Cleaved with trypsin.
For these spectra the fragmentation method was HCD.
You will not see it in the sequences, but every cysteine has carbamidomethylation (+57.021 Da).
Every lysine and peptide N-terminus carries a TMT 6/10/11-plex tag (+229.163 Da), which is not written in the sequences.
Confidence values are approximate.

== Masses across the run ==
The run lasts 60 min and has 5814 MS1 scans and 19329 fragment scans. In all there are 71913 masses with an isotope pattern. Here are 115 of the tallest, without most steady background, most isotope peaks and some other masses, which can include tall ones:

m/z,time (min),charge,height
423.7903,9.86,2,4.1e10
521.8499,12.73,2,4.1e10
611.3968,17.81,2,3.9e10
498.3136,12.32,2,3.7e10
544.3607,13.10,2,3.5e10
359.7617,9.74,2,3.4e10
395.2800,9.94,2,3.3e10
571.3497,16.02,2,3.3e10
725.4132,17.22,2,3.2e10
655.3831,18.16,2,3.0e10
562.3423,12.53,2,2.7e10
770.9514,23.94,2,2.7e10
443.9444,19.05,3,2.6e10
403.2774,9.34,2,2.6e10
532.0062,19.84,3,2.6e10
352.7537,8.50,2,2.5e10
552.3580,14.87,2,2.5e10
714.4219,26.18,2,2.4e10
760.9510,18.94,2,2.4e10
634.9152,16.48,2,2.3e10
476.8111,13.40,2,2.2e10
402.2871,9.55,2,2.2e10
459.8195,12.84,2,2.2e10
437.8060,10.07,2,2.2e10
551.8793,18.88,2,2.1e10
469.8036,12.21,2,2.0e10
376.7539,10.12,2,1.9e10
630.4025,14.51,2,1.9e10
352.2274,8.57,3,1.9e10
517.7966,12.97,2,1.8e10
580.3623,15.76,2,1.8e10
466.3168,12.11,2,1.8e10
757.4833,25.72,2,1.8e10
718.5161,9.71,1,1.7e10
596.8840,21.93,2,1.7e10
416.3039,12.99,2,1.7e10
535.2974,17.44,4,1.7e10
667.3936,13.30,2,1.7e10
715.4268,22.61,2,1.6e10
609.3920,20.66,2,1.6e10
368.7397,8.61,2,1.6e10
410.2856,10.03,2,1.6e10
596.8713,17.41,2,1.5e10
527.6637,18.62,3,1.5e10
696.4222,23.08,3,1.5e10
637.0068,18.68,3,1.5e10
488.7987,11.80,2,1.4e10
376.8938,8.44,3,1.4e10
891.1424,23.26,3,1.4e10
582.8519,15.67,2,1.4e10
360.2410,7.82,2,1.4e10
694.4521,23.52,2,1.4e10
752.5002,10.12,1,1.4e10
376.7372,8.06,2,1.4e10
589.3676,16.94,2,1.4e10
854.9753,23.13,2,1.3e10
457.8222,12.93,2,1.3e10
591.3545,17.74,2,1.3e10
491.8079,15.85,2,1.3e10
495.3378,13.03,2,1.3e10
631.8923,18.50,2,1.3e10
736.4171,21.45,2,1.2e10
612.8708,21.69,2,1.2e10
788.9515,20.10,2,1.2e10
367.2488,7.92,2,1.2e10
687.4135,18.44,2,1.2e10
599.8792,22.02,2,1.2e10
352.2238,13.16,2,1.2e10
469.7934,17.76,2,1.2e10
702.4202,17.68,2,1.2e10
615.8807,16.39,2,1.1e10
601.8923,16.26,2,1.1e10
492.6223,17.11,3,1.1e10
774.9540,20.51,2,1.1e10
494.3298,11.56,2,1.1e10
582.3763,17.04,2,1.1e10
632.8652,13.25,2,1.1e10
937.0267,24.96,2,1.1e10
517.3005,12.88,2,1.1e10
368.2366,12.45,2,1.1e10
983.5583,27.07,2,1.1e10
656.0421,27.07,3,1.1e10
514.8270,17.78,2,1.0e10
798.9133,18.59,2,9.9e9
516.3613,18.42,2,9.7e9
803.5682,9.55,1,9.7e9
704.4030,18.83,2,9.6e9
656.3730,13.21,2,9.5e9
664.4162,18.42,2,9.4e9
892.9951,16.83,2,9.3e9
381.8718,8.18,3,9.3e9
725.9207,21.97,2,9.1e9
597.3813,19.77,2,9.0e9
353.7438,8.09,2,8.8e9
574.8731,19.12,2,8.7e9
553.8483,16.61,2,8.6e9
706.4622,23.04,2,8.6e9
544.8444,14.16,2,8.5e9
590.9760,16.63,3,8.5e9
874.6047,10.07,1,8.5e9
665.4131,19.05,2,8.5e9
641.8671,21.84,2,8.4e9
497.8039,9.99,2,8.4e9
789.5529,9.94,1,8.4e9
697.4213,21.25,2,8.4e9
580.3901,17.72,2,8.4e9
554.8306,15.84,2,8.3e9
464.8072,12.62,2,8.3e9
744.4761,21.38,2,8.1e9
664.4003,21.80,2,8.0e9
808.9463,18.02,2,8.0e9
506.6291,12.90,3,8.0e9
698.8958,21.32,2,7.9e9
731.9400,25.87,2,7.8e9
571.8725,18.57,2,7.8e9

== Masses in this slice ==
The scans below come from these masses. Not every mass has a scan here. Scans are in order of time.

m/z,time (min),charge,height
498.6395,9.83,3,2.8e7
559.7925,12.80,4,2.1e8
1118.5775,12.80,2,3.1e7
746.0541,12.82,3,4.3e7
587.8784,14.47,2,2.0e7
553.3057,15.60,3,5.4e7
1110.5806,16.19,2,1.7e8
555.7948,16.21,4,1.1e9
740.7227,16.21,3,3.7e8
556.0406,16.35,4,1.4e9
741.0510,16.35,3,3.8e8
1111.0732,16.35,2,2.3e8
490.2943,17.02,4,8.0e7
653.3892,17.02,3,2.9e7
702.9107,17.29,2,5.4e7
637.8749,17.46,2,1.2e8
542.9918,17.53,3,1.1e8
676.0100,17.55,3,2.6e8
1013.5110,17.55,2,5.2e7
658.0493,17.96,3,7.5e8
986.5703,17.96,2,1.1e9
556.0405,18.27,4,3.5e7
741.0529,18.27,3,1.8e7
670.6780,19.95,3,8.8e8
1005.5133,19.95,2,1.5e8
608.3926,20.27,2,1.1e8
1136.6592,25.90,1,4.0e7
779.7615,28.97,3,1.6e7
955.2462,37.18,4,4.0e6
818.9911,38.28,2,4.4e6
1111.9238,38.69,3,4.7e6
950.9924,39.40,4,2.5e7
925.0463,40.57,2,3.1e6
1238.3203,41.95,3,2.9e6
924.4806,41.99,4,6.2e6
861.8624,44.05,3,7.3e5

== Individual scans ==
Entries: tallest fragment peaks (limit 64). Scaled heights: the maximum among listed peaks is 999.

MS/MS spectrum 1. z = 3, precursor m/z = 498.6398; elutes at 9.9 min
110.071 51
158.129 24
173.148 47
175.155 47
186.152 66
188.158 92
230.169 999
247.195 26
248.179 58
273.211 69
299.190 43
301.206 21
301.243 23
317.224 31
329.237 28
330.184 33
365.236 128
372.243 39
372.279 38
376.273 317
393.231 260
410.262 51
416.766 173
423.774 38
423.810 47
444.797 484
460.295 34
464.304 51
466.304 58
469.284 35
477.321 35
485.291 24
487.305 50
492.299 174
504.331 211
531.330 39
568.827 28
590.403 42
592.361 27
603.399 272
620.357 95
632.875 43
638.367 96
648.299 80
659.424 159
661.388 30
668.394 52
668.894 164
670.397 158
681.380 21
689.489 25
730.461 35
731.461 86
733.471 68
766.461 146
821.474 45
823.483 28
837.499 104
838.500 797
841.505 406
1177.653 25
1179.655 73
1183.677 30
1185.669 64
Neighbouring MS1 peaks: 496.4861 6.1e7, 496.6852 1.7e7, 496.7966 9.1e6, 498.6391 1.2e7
Candidate sequences: {"SSEDLKK": "75%"}
Assigned peaks:
- 230.169: cleaved tag
- 376.273: y1
- 423.810: y3++
- 648.299: b4

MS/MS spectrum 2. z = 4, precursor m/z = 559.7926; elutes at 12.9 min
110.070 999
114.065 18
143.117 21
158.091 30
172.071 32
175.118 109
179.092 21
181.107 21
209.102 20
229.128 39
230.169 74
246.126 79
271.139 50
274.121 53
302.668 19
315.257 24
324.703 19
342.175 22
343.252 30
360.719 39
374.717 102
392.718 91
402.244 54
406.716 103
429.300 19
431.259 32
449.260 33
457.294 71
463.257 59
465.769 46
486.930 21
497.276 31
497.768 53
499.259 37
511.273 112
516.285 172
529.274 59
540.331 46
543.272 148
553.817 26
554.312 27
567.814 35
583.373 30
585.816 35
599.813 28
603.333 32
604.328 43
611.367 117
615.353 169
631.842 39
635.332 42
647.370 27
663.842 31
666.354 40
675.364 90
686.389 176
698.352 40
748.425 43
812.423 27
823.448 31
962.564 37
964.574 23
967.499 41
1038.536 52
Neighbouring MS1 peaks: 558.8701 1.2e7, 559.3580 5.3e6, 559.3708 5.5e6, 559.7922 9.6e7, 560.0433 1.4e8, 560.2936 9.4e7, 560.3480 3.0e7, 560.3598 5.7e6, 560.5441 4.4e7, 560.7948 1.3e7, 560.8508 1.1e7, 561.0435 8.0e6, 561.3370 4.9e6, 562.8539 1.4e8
Candidate sequences: {"INM(+15.99)AHLCIAGSHAVNGVAR": "99%"}
Assigned peaks:
- 110.070: imm. H
- 158.091: y1-NH3
- 172.071: internal NG
- 175.118: y1
- 181.107: internal AH-CO
- 209.102: internal AH
- 229.128: y2-NH3
- 230.169: cleaved tag
- 246.126: internal LC-CO
- 271.139: internal VNG
- 274.121: internal LC
- 315.257: a1
- 342.175: internal AVNG
- 343.252: b1
- 402.244: y4
- 406.716: b5++
- 429.300: a2
- 457.294: b2
- 463.257: b6++
- 499.259: y5-NH3
- 516.285: y5
- 540.331: b3-CH4SO
- 543.272: b7++
- 599.813: b8++
- 604.328: b3
- 611.367: b4-CH4SO
- 615.353: y6
- 635.332: b9++
- 647.370: a4
- 663.842: b10++
- 675.364: b4
- 686.389: y7
- 698.352: b11-H2O++
- 748.425: b5-CH4SO
- 812.423: b5
- 823.448: y8
- 967.499: y10
- 1038.536: y11

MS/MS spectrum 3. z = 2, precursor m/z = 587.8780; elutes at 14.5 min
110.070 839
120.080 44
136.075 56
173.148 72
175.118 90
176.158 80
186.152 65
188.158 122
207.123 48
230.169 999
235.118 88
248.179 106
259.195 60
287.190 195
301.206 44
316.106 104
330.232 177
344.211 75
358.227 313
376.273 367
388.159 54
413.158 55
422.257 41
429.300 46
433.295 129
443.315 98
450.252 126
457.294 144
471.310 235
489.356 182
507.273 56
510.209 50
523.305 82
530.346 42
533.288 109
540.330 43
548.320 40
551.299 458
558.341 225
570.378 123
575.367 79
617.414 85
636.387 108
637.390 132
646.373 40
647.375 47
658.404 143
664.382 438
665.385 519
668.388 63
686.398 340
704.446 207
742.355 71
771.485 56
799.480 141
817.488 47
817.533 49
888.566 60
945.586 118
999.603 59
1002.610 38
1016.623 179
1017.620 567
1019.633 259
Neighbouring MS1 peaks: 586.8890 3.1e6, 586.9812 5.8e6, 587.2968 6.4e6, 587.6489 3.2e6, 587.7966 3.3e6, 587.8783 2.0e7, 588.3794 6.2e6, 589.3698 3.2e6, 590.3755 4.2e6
Candidate sequences: {"GALSQLK": "99%"}
Assigned peaks:
- 230.169: cleaved tag
- 259.195: a1
- 287.190: b1
- 330.232: a2
- 344.211: y4-NH3++
- 358.227: b2
- 376.273: y1
- 443.315: a3
- 471.310: b3
- 489.356: y2
- 530.346: a4
- 540.330: b4-H2O
- 558.341: b4
- 617.414: y3
- 658.404: a5
- 668.388: b5-H2O
- 686.398: b5
- 704.446: y4
- 771.485: a6
- 799.480: b6
- 817.533: y5
- 888.566: y6

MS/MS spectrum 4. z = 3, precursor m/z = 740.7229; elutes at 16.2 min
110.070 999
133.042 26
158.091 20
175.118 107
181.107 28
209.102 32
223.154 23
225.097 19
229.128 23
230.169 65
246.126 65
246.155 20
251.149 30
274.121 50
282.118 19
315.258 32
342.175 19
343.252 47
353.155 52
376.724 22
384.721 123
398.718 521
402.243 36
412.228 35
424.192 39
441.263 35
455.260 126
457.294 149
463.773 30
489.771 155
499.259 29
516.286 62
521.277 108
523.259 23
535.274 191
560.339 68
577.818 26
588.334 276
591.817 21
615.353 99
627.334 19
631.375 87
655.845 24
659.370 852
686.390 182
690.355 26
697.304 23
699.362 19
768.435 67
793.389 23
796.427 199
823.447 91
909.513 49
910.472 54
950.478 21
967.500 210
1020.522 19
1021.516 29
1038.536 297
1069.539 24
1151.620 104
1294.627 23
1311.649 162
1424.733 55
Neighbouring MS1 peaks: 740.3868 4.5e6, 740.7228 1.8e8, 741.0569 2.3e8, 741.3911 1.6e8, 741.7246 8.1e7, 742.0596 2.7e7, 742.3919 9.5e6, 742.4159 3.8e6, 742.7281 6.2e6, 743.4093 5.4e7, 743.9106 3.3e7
Compared with scan 2, this peptide measures about 15.99 Da lighter. Recurring here: that scan's y1, y4, y5, y6, y7, y8, y10 and y11. Moved by the same mass, divided by the ion's charge: scan 2's b3 to 588.334, b4 to 659.370, b5 to 796.427, b5++ to 398.718, b6++ to 455.260.
Candidate sequences: {"INMAHLCIAGSHAVNGVAR": "99%"}
Assigned peaks:
- 110.070: imm. H
- 133.042: imm. C(cam)
- 158.091: y1-NH3
- 175.118: y1
- 181.107: internal AH-CO
- 209.102: internal AH
- 223.154: internal HL-CO
- 225.097: internal SH
- 229.128: y2-NH3
- 230.169: cleaved tag
- 246.126: internal LC-CO
- 246.155: y2
- 251.149: internal HL
- 274.121: internal LC
- 282.118: internal GSH
- 315.258: a1
- 342.175: internal AVNG
- 343.252: b1
- 353.155: internal AGSH
- 398.718: b5++
- 402.243: y4
- 412.228: y8++
- 455.260: b6++
- 457.294: b2
- 499.259: y5-NH3
- 516.286: y5
- 535.274: b7++
- 560.339: a3
- 588.334: b3
- 591.817: b8++
- 615.353: y6
- 627.334: b9++
- 631.375: a4
- 655.845: b10++
- 659.370: b4
- 686.390: y7
- 690.355: b11-H2O++
- 699.362: b11++
- 768.435: a5
- 796.427: b5
- 823.447: y8
- 909.513: b6
- 910.472: y9
- 950.478: y10-NH3
- 967.500: y10
- 1020.522: y11-H2O
- 1021.516: y11-NH3
- 1038.536: y11
- 1069.539: b7
- 1151.620: y12
- 1294.627: y13-NH3
- 1311.649: y13
- 1424.733: y14

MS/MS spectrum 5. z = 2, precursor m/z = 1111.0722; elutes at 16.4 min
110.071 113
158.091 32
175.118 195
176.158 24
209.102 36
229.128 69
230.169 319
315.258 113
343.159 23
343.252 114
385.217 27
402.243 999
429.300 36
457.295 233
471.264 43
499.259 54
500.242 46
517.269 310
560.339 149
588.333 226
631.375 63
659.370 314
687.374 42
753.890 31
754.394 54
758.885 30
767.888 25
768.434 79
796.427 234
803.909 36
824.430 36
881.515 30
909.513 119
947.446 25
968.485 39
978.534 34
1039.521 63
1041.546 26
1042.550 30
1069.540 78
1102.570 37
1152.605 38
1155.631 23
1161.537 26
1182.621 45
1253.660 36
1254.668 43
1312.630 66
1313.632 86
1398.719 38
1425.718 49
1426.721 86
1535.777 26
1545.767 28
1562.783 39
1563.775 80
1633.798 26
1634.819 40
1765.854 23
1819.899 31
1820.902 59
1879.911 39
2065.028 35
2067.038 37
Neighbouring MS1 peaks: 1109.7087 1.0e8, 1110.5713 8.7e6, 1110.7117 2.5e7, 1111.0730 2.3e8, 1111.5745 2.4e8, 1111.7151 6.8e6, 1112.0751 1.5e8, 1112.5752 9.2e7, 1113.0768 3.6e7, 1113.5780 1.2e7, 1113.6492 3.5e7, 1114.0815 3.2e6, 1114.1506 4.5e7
Against scan 4, this peptide measures about 0.98 Da heavier. Recurring here: that scan's b2, b3, b4, b5, b6, b7, y1 and y4. Shifted by that mass: scan 4's y5 to 517.269, y7 to 687.374, y8 to 824.430, y10 to 968.485, y11 to 1039.521.
Candidate sequences: {"INMAHLCIAGSHAVN(+0.98)GVAR": "99%"}
Assigned peaks:
- 110.071: imm. H
- 158.091: y1-NH3
- 175.118: y1
- 209.102: internal AH
- 229.128: y2-NH3
- 230.169: cleaved tag
- 315.258: a1
- 343.159: internal AVN(+0.98)G
- 343.252: b1
- 385.217: y4-NH3
- 402.243: y4
- 429.300: a2
- 457.295: b2
- 500.242: y5-NH3
- 517.269: y5
- 560.339: a3
- 588.333: b3
- 631.375: a4
- 659.370: b4
- 687.374: y7
- 758.885: b12-H2O++
- 767.888: b12++
- 768.434: a5
- 796.427: b5
- 824.430: y8
- 881.515: a6
- 909.513: b6
- 968.485: y10
- 1039.521: y11
- 1041.546: a7
- 1042.550: a7 13C
- 1069.540: b7
- 1152.605: y12
- 1182.621: b8
- 1253.660: b9
- 1254.668: b9 13C
- 1312.630: y13
- 1313.632: y13 13C
- 1425.718: y14
- 1426.721: y14 13C
- 1562.783: y15
- 1633.798: y16
- 1819.899: b15
- 1820.902: b15 13C

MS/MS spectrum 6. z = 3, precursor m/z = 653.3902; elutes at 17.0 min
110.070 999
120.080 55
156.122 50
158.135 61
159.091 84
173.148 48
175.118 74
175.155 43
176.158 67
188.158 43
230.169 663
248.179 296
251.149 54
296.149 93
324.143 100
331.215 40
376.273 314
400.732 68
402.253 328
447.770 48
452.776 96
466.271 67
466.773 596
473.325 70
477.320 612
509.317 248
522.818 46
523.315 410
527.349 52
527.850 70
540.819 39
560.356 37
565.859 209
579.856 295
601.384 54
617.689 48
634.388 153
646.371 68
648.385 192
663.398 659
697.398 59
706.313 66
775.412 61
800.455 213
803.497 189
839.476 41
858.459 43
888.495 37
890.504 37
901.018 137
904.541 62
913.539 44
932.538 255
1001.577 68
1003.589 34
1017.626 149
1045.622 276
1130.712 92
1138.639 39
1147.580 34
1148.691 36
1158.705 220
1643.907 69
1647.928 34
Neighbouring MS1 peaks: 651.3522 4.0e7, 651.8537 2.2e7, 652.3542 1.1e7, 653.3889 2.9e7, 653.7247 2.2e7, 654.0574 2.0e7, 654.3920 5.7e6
Candidate sequences: {"TKDELLHWTK": "99%"}
Assigned peaks:
- 110.070: imm. H
- 159.091: imm. W
- 230.169: cleaved tag
- 251.149: internal LH
- 296.149: internal HW-CO
- 324.143: internal HW
- 331.215: b1
- 376.273: y1
- 400.732: y4++
- 402.253: b3++
- 466.773: b4++
- 477.320: y2
- 523.315: b5++
- 579.856: b6++
- 646.371: y3-NH3
- 648.385: b7++
- 663.398: y3
- 800.455: y4
- 803.497: b3
- 904.541: a4
- 913.539: y5
- 932.538: b4
- 1017.626: a5
- 1045.622: b5
- 1130.712: a6
- 1138.639: y7-NH3
- 1158.705: b6

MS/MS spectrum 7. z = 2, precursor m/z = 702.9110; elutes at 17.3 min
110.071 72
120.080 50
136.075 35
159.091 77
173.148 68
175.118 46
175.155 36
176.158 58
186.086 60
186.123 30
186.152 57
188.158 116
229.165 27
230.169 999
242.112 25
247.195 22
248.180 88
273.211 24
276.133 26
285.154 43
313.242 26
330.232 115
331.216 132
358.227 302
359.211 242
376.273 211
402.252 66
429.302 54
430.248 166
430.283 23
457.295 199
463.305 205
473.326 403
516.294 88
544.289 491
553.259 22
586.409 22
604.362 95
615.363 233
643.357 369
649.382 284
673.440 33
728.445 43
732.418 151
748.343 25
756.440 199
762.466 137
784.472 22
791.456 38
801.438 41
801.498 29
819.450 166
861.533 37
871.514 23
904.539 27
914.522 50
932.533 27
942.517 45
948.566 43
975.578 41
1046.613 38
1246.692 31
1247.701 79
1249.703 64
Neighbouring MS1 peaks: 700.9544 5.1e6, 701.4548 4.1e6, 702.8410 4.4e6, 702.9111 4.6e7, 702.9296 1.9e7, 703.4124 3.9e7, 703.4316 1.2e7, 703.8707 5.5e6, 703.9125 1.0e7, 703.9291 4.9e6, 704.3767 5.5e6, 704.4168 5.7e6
Candidate sequences: {"EANVIWSK": "99%"}
Assigned peaks:
- 159.091: imm. W
- 230.169: cleaved tag
- 285.154: internal ANV
- 331.216: a1
- 359.211: b1
- 376.273: y1
- 402.252: a2
- 430.248: b2
- 463.305: y2
- 516.294: a3
- 544.289: b3
- 615.363: a4
- 643.357: b4
- 649.382: y3
- 728.445: a5
- 756.440: b5
- 762.466: y4
- 861.533: y5
- 914.522: a6
- 942.517: b6
- 975.578: y6
- 1046.613: y7

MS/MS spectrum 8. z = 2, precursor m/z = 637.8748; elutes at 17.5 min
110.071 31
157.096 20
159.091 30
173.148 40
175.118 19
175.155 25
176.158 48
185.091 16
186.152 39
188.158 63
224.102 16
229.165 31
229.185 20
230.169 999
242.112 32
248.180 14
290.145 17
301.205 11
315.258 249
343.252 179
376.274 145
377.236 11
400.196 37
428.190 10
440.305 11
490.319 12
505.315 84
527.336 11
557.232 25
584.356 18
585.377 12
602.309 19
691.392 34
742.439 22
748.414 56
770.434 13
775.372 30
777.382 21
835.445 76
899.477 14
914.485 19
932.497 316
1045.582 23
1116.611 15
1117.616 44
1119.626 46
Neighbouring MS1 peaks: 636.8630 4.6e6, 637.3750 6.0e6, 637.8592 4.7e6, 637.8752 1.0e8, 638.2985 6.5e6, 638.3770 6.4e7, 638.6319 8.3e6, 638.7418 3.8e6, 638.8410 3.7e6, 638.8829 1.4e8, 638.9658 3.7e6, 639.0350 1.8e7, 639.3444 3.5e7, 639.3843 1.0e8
Candidate sequences: {"LPSGWEK": "99%"}
Assigned peaks:
- 157.096: internal PS-CO
- 159.091: imm. W
- 185.091: internal PS
- 224.102: internal PSG-H2O
- 230.169: cleaved tag
- 242.112: internal PSG
- 315.258: a1
- 343.252: b1
- 376.274: y1
- 428.190: internal PSGW
- 440.305: b2
- 505.315: y2
- 527.336: b3
- 557.232: internal PSGWE
- 584.356: b4
- 691.392: y3
- 742.439: a5
- 748.414: y4
- 770.434: b5
- 835.445: y5
- 899.477: b6
- 914.485: y6-H2O
- 932.497: y6

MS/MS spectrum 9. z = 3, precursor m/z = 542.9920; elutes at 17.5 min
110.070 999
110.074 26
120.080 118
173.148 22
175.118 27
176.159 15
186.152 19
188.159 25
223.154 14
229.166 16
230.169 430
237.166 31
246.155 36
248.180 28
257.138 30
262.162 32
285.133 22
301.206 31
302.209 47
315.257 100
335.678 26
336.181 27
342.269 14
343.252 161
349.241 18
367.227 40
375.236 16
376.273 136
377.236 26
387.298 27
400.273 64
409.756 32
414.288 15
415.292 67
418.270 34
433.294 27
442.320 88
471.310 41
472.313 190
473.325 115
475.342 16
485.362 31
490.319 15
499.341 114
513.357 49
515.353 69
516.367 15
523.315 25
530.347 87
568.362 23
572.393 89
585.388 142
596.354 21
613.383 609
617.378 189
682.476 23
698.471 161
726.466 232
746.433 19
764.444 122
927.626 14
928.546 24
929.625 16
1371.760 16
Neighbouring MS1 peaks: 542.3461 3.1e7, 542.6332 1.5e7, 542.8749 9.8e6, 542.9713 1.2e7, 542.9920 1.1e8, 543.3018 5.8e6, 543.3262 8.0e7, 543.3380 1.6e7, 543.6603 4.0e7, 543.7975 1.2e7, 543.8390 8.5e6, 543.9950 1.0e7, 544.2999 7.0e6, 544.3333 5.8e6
Candidate sequences: {"LVGNLHFSGPK": "99%"}
Assigned peaks:
- 110.070: imm. H
- 120.080: imm. F
- 230.169: cleaved tag
- 237.166: y2++
- 257.138: internal HF-CO
- 285.133: internal HF
- 315.257: a1
- 343.252: b1
- 376.273: y1
- 442.320: b2
- 473.325: y2
- 499.341: b3
- 530.347: y3
- 585.388: a4
- 596.354: b4-NH3
- 613.383: b4
- 617.378: y4
- 698.471: a5
- 726.466: b5
- 746.433: y5-H2O
- 764.444: y5

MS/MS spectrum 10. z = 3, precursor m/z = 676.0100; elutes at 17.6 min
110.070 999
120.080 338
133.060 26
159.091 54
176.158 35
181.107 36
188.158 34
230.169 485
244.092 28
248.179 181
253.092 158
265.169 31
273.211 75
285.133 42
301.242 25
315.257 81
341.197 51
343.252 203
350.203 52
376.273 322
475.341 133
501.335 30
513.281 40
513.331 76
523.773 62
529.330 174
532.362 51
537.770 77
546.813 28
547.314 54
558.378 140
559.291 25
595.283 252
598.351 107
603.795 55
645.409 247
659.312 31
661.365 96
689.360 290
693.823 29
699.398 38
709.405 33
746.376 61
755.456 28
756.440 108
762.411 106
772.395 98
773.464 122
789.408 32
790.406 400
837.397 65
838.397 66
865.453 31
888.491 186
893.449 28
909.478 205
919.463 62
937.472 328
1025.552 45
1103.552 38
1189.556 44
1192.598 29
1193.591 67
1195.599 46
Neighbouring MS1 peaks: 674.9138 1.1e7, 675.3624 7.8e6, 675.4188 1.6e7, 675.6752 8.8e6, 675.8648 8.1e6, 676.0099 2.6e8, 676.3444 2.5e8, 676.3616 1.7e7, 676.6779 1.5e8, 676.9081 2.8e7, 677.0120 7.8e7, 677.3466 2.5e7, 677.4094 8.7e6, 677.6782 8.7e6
Candidate sequences: {"LWCTFHDQSM(+15.99)VK": "99%"}
Assigned peaks:
- 110.070: imm. H
- 120.080: imm. F
- 159.091: imm. W
- 230.169: cleaved tag
- 244.092: internal DQ
- 253.092: internal HD
- 285.133: internal FH
- 315.257: a1
- 343.252: b1
- 376.273: y1
- 475.341: y2
- 501.335: a2
- 529.330: b2
- 537.770: b6++
- 558.378: y3-CH4SO
- 595.283: b7++
- 645.409: y4-CH4SO
- 659.312: b8++
- 661.365: a3
- 689.360: b3
- 693.823: b9-H2O++
- 709.405: y4
- 762.411: a4
- 772.395: b4-H2O
- 773.464: y5-CH4SO
- 790.406: b4
- 888.491: y6-CH4SO
- 909.478: a5
- 919.463: b5-H2O
- 937.472: b5
- 1025.552: y7-CH4SO
- 1189.556: b7

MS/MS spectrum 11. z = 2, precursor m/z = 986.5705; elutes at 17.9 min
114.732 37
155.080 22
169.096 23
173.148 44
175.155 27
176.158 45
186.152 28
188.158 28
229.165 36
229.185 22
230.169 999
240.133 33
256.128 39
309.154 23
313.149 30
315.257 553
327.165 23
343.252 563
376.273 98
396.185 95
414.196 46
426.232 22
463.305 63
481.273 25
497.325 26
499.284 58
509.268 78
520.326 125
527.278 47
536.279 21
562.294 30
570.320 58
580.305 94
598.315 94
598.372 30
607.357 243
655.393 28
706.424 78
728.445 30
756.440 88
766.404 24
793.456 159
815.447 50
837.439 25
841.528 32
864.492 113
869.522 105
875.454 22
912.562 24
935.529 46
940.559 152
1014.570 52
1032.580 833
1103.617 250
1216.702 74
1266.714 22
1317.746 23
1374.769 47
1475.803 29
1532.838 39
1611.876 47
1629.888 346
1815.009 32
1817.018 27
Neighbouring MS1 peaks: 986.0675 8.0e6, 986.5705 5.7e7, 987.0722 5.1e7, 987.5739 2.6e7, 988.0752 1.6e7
Candidate sequences: {"IPGTGTLAPAASVSGSK": "99%"}
Assigned peaks:
- 155.080: internal PG
- 169.096: internal AP
- 230.169: cleaved tag
- 240.133: internal APA
- 256.128: internal PGT
- 313.149: internal PGTG
- 315.257: a1
- 327.165: internal PAAS
- 343.252: b1
- 376.273: y1
- 414.196: internal PGTGT
- 426.232: internal PAASV
- 463.305: y2
- 497.325: b3
- 520.326: y3
- 527.278: internal PGTGTL
- 598.372: b4
- 607.357: y4
- 655.393: b5
- 706.424: y5
- 728.445: a6
- 756.440: b6
- 793.456: y6
- 815.447: y16++
- 841.528: a7
- 864.492: y7
- 869.522: b7
- 912.562: a8
- 935.529: y8
- 940.559: b8
- 1014.570: y9-H2O
- 1032.580: y9
- 1103.617: y10
- 1216.702: y11
- 1266.714: b12
- 1317.746: y12
- 1374.769: y13
- 1475.803: y14
- 1532.838: y15
- 1611.876: y16-H2O
- 1629.888: y16

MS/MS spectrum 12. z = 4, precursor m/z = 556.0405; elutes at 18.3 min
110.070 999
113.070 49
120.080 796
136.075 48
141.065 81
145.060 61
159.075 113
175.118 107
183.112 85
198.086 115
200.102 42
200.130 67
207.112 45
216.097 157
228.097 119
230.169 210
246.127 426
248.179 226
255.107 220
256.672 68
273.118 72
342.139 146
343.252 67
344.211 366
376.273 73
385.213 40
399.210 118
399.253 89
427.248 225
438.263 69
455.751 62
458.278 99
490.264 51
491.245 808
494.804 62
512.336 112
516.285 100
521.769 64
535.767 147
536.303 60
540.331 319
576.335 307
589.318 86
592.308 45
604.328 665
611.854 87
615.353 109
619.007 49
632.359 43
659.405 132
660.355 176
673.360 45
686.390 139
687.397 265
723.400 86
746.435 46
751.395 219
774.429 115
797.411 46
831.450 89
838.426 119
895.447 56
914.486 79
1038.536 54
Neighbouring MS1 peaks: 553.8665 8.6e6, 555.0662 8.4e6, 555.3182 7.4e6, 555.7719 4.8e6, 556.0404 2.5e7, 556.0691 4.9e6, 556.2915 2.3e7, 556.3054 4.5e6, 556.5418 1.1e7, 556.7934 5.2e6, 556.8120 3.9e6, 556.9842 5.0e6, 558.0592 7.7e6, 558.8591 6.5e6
Relative to scan 4, this peptide measures about 0.99 Da heavier. The peaks in common include that scan's b1, y1, y5, y6, y7 and y11. Shifted by that mass, divided by the ion's charge: that scan's b2 to 458.278, b3 to 589.318, b4 to 660.355, b5 to 797.411, b5++ to 399.210.
Candidate sequences: {"IN(+0.98)MAHLCIAGSHAVNGVAR": "99%"}
Assigned peaks:
- 110.070: imm. H
- 175.118: y1
- 198.086: internal AGS-H2O
- 216.097: internal AGS
- 230.169: cleaved tag
- 343.252: b1
- 385.213: y4-NH3
- 399.210: b5++
- 455.751: b6++
- 458.278: b2
- 516.285: y5
- 535.767: b7++
- 589.318: b3
- 592.308: b8++
- 615.353: y6
- 632.359: a4
- 660.355: b4
- 686.390: y7
- 797.411: b5
- 1038.536: y11

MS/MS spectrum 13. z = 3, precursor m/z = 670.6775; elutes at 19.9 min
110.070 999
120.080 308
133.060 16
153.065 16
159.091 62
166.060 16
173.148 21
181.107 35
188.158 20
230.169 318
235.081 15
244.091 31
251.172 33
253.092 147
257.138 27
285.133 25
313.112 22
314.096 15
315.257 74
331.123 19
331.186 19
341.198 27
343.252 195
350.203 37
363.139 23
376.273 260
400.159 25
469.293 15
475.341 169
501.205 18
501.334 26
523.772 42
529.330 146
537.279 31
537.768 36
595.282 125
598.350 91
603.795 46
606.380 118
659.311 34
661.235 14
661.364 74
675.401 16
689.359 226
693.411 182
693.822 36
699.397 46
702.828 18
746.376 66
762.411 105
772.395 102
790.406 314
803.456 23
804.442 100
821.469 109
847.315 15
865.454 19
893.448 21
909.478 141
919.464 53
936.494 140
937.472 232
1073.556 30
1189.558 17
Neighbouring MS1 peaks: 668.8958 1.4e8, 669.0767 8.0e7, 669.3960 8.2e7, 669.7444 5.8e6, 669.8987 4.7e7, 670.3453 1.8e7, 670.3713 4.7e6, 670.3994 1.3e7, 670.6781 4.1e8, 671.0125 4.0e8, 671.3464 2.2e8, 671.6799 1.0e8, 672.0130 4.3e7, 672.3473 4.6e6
Compared with scan 10, the neutral mass is about 16.00 Da lighter. Shared peaks include scan 10's b4, b5, b6++, b7, b7++, b8++, y1 and y2. Shifted by that mass: that scan's y4 to 693.411.
Candidate sequences: {"LWCTFHDQSMVK": "99%"}
Assigned peaks:
- 110.070: imm. H
- 120.080: imm. F
- 159.091: imm. W
- 230.169: cleaved tag
- 244.091: internal DQ
- 253.092: internal HD
- 257.138: internal FH-CO
- 285.133: internal FH
- 313.112: internal DQS-H2O
- 315.257: a1
- 331.123: internal DQS
- 343.252: b1
- 376.273: y1
- 400.159: internal FHD
- 475.341: y2
- 501.205: internal TFHD
- 501.334: a2
- 529.330: b2
- 537.279: y7++
- 537.768: b6++
- 595.282: b7++
- 606.380: y3
- 659.311: b8++
- 661.364: a3
- 675.401: y4-H2O
- 689.359: b3
- 693.411: y4
- 693.822: b9-H2O++
- 702.828: b9++
- 762.411: a4
- 772.395: b4-H2O
- 790.406: b4
- 803.456: y5-H2O
- 804.442: y5-NH3
- 821.469: y5
- 909.478: a5
- 919.464: b5-H2O
- 936.494: y6
- 937.472: b5
- 1073.556: y7
- 1189.558: b7

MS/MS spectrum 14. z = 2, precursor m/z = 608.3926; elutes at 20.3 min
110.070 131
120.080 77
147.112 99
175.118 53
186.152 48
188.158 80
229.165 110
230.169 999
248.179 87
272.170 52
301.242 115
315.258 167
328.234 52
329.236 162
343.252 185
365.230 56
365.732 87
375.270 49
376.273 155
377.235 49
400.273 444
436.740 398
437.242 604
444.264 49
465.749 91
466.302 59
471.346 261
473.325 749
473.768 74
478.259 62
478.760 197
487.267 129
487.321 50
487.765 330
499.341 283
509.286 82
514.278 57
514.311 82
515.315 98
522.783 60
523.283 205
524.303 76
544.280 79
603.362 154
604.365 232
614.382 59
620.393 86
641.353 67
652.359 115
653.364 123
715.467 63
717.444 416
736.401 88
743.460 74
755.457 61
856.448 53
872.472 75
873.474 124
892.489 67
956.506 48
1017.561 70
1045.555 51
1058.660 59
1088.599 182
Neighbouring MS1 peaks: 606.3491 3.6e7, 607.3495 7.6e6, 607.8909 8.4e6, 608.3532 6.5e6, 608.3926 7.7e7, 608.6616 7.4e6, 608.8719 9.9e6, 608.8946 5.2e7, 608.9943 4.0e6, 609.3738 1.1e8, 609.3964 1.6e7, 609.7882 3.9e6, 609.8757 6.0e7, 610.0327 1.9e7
Candidate sequences: {"IGVPFPK": "99%"}
Assigned peaks:
- 120.080: imm. F
- 230.169: cleaved tag
- 315.258: a1
- 343.252: b1
- 376.273: y1
- 400.273: b2
- 471.346: a3
- 473.325: y2
- 499.341: b3
- 603.362: y3-NH3
- 620.393: y3
- 715.467: a5
- 717.444: y4
- 743.460: b5

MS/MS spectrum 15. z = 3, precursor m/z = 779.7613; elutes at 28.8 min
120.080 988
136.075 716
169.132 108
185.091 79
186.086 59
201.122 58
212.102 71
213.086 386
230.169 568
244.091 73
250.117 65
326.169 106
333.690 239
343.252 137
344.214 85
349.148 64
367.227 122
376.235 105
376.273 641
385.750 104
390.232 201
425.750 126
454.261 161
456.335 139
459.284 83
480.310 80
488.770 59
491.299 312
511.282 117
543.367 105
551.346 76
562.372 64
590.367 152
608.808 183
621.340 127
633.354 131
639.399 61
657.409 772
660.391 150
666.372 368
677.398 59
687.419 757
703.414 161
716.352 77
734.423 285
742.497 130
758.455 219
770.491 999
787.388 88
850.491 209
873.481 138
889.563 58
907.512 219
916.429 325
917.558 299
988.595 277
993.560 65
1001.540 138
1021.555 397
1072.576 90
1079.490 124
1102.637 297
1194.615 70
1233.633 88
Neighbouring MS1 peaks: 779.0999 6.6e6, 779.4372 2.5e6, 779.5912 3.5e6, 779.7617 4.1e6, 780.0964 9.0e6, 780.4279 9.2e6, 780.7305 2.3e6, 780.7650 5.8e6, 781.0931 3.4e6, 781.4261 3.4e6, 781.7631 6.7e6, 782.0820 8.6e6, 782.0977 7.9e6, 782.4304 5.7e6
Candidate sequences: {"LLSNLFANYAGADAPVDK": "99%"}
Assigned peaks:
- 120.080: imm. F
- 136.075: imm. Y
- 186.086: internal AN
- 201.122: internal LS
- 230.169: cleaved tag
- 244.091: internal GAD
- 343.252: b1
- 344.214: y4++
- 349.148: internal ANY
- 376.273: y1
- 456.335: b2
- 491.299: y2
- 543.367: b3
- 590.367: y3
- 639.399: b4-H2O
- 657.409: b4
- 687.419: y4
- 742.497: a5
- 758.455: y5
- 770.491: b5
- 873.481: y6
- 889.563: a6
- 917.558: b6
- 988.595: b7
- 1001.540: y8
- 1072.576: y9
- 1102.637: b8

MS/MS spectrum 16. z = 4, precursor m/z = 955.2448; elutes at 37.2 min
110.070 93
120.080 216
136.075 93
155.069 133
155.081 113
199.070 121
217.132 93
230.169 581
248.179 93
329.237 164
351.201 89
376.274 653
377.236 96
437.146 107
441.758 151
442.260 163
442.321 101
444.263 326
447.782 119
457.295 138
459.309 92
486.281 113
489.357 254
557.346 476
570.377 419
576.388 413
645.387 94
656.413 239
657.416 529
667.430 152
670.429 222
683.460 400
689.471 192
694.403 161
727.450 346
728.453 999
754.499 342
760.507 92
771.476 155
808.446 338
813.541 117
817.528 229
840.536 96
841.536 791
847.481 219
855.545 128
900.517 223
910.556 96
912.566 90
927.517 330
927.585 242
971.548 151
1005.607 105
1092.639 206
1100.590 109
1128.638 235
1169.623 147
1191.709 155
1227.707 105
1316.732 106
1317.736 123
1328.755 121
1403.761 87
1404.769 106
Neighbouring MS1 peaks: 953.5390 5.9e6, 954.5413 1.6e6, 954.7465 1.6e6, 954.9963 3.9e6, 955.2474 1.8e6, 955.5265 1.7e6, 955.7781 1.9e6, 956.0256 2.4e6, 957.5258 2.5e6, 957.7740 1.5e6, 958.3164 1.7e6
Candidate sequences: {"DIVLTEAESVGSSAIFECLVSPSTAITTWM(+15.99)K picked at isotope +1": "40%", "DIVLTEAESVGSSAIFECLVSP(+15.99)STAITTWMK picked at isotope +1": "10%", "DIVLTEAESVGSSAIFECLVSPSTAITTW(+15.99)MK picked at isotope +1": "5%"}
The fragments leave the site open.
Assigned peaks (best match):
- 120.080: imm. F
- 230.169: cleaved tag
- 376.274: y1
- 459.309: y2-CH4SO
- 557.346: b3
- 645.387: y3-CH4SO
- 670.429: b4
- 771.476: b5
- 847.481: y5-CH4SO
- 900.517: b6
- 971.548: b7
- 1100.590: b8
- 1169.623: b9-H2O
- 1316.732: y10-CH4SO
- 1317.736: y10-CH4SO 13C
- 1403.761: y11-CH4SO
- 1404.769: y11-CH4SO 13C

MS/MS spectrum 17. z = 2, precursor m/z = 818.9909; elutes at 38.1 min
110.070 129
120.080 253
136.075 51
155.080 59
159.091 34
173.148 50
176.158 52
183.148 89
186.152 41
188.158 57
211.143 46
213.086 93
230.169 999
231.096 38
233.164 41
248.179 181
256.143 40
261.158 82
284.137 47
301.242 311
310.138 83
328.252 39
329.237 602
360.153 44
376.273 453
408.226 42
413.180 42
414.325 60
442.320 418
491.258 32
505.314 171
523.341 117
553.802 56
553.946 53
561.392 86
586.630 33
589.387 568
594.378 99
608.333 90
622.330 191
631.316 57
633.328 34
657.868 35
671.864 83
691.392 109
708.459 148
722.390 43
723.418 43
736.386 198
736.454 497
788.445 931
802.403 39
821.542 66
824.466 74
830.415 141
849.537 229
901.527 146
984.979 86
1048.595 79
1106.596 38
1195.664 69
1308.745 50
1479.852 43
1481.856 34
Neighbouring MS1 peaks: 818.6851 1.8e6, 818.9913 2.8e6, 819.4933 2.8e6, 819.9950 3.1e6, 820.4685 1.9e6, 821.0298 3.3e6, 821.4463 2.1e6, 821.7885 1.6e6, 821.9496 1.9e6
Candidate sequences: {"VIFFLPWEK": "99%"}
Assigned peaks:
- 120.080: imm. F
- 159.091: imm. W
- 183.148: internal LP-CO
- 211.143: internal LP
- 230.169: cleaved tag
- 233.164: internal IF-CO
- 256.143: internal PW-CO
- 261.158: internal IF
- 284.137: internal PW
- 301.242: a1
- 329.237: b1
- 376.273: y1
- 408.226: internal IFF
- 413.180: internal PWE
- 414.325: a2
- 442.320: b2
- 505.314: y2
- 561.392: a3
- 589.387: b3
- 691.392: y3
- 708.459: a4
- 736.454: b4
- 788.445: y4
- 821.542: a5
- 849.537: b5
- 901.527: y5
- 1048.595: y6
- 1195.664: y7
- 1308.745: y8

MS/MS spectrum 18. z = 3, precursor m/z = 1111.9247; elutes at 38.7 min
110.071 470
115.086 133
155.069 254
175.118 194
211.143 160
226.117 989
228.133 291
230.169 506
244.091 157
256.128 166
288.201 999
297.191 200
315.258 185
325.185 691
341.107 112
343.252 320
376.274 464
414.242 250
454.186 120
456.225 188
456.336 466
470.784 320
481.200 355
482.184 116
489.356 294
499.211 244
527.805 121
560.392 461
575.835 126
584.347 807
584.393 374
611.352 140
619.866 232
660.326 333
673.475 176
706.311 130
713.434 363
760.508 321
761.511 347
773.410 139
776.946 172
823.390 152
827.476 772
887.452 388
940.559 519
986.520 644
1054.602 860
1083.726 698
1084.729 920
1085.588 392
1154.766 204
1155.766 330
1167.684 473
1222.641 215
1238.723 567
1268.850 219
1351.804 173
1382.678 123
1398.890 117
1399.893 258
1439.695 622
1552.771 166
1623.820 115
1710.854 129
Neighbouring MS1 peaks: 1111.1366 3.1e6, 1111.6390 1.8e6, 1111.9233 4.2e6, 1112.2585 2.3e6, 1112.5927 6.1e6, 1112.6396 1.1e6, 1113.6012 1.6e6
Candidate sequences: {"IIQENLNLALNSASAIGCHVVNIGAEDLR": "99%"}
Assigned peaks:
- 110.071: imm. H
- 175.118: y1
- 228.133: internal NL
- 230.169: cleaved tag
- 244.091: internal EN
- 288.201: y2
- 315.258: a1
- 343.252: b1
- 454.186: internal GCHV
- 456.336: b2
- 584.393: b3
- 660.326: y6
- 713.434: b4
- 773.410: y7
- 827.476: b5
- 887.452: y8
- 940.559: b6
- 986.520: y9
- 1054.602: b7
- 1085.588: y10
- 1167.684: b8
- 1222.641: y11
- 1238.723: b9
- 1351.804: b10
- 1382.678: y12
- 1439.695: y13
- 1552.771: y14
- 1623.820: y15
- 1710.854: y16

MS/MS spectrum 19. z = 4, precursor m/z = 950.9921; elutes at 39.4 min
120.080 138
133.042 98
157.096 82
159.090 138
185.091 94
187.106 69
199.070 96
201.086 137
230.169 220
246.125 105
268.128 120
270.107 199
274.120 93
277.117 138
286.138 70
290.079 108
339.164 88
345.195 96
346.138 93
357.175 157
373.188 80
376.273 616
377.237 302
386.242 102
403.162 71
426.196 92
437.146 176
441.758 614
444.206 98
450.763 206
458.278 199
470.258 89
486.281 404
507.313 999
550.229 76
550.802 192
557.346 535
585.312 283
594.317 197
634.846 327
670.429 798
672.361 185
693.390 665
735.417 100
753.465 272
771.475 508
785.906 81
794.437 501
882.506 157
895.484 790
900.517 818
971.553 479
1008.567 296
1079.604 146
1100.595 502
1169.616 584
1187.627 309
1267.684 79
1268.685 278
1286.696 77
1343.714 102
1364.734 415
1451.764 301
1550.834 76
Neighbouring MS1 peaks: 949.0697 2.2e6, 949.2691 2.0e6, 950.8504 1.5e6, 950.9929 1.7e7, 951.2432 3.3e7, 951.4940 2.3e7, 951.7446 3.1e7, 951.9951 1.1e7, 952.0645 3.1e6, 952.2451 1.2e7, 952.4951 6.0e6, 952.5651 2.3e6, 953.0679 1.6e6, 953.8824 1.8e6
Candidate sequences: {"DIVLTEAESVGSSAIFECLVSPSTAITTWMK": "99%"}
Assigned peaks:
- 120.080: imm. F
- 133.042: imm. C(cam)
- 157.096: internal VG
- 159.090: imm. W
- 185.091: internal SP
- 187.106: internal SV
- 201.086: internal EA
- 230.169: cleaved tag
- 246.125: internal CL-CO
- 268.128: internal PST-H2O
- 274.120: internal CL
- 277.117: internal FE
- 286.138: internal PST
- 290.079: internal EC
- 345.195: b1
- 357.175: internal PSTA
- 373.188: internal CLV
- 376.273: y1
- 403.162: internal ECL
- 437.146: internal FEC
- 458.278: b2
- 470.258: internal PSTAI
- 507.313: y2
- 550.229: internal IFEC
- 557.346: b3
- 670.429: b4
- 693.390: y3
- 753.465: b5-H2O
- 771.475: b5
- 794.437: y4
- 882.506: b6-H2O
- 895.484: y5
- 900.517: b6
- 971.553: b7
- 1008.567: y6
- 1079.604: y7
- 1100.595: b8
- 1169.616: b9-H2O
- 1187.627: b9
- 1267.684: y9
- 1268.685: b10-H2O
- 1286.696: b10
- 1343.714: b11
- 1364.734: y10
- 1451.764: y11
- 1550.834: y12

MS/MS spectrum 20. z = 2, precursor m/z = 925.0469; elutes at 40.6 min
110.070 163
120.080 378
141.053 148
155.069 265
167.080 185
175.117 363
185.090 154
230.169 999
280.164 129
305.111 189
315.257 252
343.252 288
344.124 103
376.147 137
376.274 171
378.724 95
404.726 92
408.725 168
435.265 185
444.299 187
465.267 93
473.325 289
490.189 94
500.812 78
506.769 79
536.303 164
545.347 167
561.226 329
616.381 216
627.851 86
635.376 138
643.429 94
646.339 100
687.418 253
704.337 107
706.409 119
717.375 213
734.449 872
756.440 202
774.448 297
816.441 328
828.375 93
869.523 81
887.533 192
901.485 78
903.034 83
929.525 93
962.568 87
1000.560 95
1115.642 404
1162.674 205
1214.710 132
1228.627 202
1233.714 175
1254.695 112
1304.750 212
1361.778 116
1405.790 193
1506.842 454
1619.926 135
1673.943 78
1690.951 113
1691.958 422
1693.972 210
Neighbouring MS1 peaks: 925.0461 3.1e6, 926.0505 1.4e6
Candidate sequences: {"LTTAASLLDVFVLTR": "99%"}
Assigned peaks:
- 120.080: imm. F
- 175.117: y1
- 230.169: cleaved tag
- 315.257: a1
- 343.252: b1
- 444.299: b2
- 545.347: b3
- 616.381: b4
- 635.376: y5
- 687.418: b5
- 734.449: y6
- 756.440: b6-H2O
- 774.448: b6
- 869.523: b7-H2O
- 887.533: b7
- 962.568: y8
- 1115.642: b9
- 1162.674: y10
- 1214.710: b10
- 1233.714: y11
- 1304.750: y12
- 1361.778: b11
- 1405.790: y13
- 1506.842: y14

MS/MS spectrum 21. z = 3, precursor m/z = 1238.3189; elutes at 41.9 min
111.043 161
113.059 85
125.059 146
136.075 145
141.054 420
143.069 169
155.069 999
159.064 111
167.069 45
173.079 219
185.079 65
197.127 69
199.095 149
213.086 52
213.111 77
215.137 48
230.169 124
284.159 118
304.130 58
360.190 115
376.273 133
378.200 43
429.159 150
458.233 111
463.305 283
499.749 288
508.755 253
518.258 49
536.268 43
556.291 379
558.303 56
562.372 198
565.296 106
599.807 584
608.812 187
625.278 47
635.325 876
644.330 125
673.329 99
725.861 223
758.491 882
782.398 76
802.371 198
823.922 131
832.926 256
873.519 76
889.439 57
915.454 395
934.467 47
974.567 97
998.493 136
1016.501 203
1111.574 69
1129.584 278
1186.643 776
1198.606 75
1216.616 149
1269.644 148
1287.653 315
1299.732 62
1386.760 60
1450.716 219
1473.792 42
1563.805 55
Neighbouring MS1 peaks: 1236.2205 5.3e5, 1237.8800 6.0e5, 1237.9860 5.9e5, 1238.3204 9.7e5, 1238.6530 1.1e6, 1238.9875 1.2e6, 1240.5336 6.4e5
Candidate sequences: {"GGVDDEITLSAYITM(+15.99)ALLESSLPDTDPVVSK picked at isotope +2": "90%"}
Assigned peaks:
- 136.075: imm. Y
- 197.127: internal PV
- 213.086: internal PD
- 215.137: internal IT
- 230.169: cleaved tag
- 360.190: internal YIT-H2O
- 376.273: y1
- 378.200: internal YIT
- 429.159: internal PDTD
- 463.305: y2
- 558.303: b4
- 562.372: y3
- 625.278: internal PDTDPV
- 673.329: b5
- 758.491: y5
- 802.371: b6
- 873.519: y6
- 915.454: b7
- 974.567: y7
- 998.493: b8-H2O
- 1016.501: b8
- 1111.574: b9-H2O
- 1129.584: b9
- 1186.643: y9
- 1198.606: b10-H2O
- 1216.616: b10
- 1269.644: b11-H2O
- 1287.653: b11
- 1299.732: y10
- 1386.760: y11
- 1450.716: b12
- 1473.792: y12
- 1563.805: b13

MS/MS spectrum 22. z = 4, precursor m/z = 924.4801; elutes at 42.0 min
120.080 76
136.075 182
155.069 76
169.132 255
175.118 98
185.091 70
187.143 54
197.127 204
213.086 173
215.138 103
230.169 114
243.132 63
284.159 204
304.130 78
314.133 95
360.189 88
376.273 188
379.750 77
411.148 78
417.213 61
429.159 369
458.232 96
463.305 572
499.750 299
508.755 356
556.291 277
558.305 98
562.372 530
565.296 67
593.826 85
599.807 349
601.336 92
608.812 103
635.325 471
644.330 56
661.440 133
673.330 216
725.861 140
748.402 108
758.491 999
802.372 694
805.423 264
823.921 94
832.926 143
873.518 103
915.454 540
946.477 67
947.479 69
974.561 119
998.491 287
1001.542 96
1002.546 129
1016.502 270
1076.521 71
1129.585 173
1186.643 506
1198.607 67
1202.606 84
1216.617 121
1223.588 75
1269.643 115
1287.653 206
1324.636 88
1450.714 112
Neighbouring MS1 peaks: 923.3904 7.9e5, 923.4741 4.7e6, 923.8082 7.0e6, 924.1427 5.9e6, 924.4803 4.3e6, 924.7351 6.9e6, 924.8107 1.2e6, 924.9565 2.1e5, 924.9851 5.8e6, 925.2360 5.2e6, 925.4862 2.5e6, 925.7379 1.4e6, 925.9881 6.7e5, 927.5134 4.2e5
Candidate sequences: {"GGVDDEITLSAYITMALLESSLPDTDPVVSK": "99%"}
Assigned peaks:
- 136.075: imm. Y
- 169.132: internal PV-CO
- 185.091: internal PD-CO
- 187.143: internal IT-CO
- 197.127: internal PV
- 213.086: internal PD
- 215.138: internal IT
- 230.169: cleaved tag
- 243.132: internal EI
- 304.130: internal TMA
- 314.133: internal PDT
- 376.273: y1
- 379.750: y5++
- 417.213: internal ITMA
- 429.159: internal PDTD
- 463.305: y2
- 558.305: b4
- 562.372: y3
- 593.826: y9++
- 661.440: y4
- 673.330: b5
- 758.491: y5
- 802.372: b6
- 873.518: y6
- 915.454: b7
- 974.561: y7
- 998.491: b8-H2O
- 1016.502: b8
- 1129.585: b9
- 1186.643: y9
- 1198.607: b10-H2O
- 1216.617: b10
- 1269.643: b11-H2O
- 1287.653: b11
- 1450.714: b12

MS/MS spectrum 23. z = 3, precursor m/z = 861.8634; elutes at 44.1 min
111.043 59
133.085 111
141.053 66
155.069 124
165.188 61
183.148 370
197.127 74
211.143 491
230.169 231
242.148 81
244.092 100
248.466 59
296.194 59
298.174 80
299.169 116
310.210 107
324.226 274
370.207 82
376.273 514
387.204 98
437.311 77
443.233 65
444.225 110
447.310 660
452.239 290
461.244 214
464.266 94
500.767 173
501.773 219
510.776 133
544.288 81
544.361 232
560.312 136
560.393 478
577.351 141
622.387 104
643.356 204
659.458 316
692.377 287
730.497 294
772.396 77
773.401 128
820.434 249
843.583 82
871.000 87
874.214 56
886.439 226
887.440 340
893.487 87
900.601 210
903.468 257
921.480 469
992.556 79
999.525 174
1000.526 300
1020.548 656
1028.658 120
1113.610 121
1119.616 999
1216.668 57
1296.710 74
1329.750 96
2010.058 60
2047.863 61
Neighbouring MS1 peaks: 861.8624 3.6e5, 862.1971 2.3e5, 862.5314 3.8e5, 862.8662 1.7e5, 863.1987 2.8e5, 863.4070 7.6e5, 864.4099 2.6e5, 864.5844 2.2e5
Candidate sequences: {"AYLDQTVVPILLQGLAVLAK": "99%"}
Assigned peaks:
- 183.148: internal PI-CO
- 197.127: internal VP
- 211.143: internal PI
- 230.169: cleaved tag
- 242.148: internal LQ
- 244.092: internal DQ
- 296.194: internal VVP
- 299.169: internal LQG
- 310.210: internal VPI
- 324.226: internal PIL
- 370.207: internal QGLA
- 376.273: y1
- 437.311: internal PILL
- 447.310: y2
- 464.266: b2
- 560.393: y3
- 577.351: b3
- 622.387: internal PILLQG
- 659.458: y4
- 692.377: b4
- 730.497: y5
- 820.434: b5
- 843.583: y6
- 893.487: a6
- 900.601: y7
- 903.468: b6-H2O
- 921.480: b6
- 992.556: a7
- 1020.548: b7
- 1028.658: y8
- 1119.616: b8
- 1216.668: b9
- 1329.750: b10

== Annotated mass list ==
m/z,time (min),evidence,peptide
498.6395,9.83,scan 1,SSEDLKK (uncertain)
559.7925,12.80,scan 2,INM(+15.99)AHLCIAGSHAVNGVAR
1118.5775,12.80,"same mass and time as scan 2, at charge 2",INM(+15.99)AHLCIAGSHAVNGVAR
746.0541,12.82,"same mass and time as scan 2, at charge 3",INM(+15.99)AHLCIAGSHAVNGVAR
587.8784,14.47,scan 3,GALSQLK
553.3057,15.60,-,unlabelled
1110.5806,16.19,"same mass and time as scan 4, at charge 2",INMAHLCIAGSHAVNGVAR
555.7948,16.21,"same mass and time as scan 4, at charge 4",INMAHLCIAGSHAVNGVAR
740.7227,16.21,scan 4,INMAHLCIAGSHAVNGVAR
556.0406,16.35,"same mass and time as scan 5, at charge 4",INMAHLCIAGSHAVN(+0.98)GVAR
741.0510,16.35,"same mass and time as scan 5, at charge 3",INMAHLCIAGSHAVN(+0.98)GVAR
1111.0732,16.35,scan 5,INMAHLCIAGSHAVN(+0.98)GVAR
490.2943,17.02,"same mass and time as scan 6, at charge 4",TKDELLHWTK
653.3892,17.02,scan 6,TKDELLHWTK
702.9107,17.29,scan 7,EANVIWSK
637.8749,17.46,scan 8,LPSGWEK
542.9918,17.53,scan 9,LVGNLHFSGPK
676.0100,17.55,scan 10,LWCTFHDQSM(+15.99)VK
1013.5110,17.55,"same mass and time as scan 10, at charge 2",LWCTFHDQSM(+15.99)VK
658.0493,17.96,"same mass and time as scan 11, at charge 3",IPGTGTLAPAASVSGSK
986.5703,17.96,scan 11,IPGTGTLAPAASVSGSK
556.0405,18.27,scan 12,IN(+0.98)MAHLCIAGSHAVNGVAR
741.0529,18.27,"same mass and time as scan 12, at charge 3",IN(+0.98)MAHLCIAGSHAVNGVAR
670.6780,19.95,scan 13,LWCTFHDQSMVK
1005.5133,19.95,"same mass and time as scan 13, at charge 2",LWCTFHDQSMVK
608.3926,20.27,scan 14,IGVPFPK
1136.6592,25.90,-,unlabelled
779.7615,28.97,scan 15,LLSNLFANYAGADAPVDK
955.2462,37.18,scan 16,DIVLTEAESVGSSAIFECLVSPSTAITTWM(+15.99)K picked at isotope +1 (only a guess)
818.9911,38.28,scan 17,VIFFLPWEK
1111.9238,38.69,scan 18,IIQENLNLALNSASAIGCHVVNIGAEDLR
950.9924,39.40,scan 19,DIVLTEAESVGSSAIFECLVSPSTAITTWMK
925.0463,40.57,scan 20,LTTAASLLDVFVLTR
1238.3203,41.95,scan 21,GGVDDEITLSAYITM(+15.99)ALLESSLPDTDPVVSK picked at isotope +2
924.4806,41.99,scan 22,GGVDDEITLSAYITMALLESSLPDTDPVVSK
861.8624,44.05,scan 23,AYLDQTVVPILLQGLAVLAK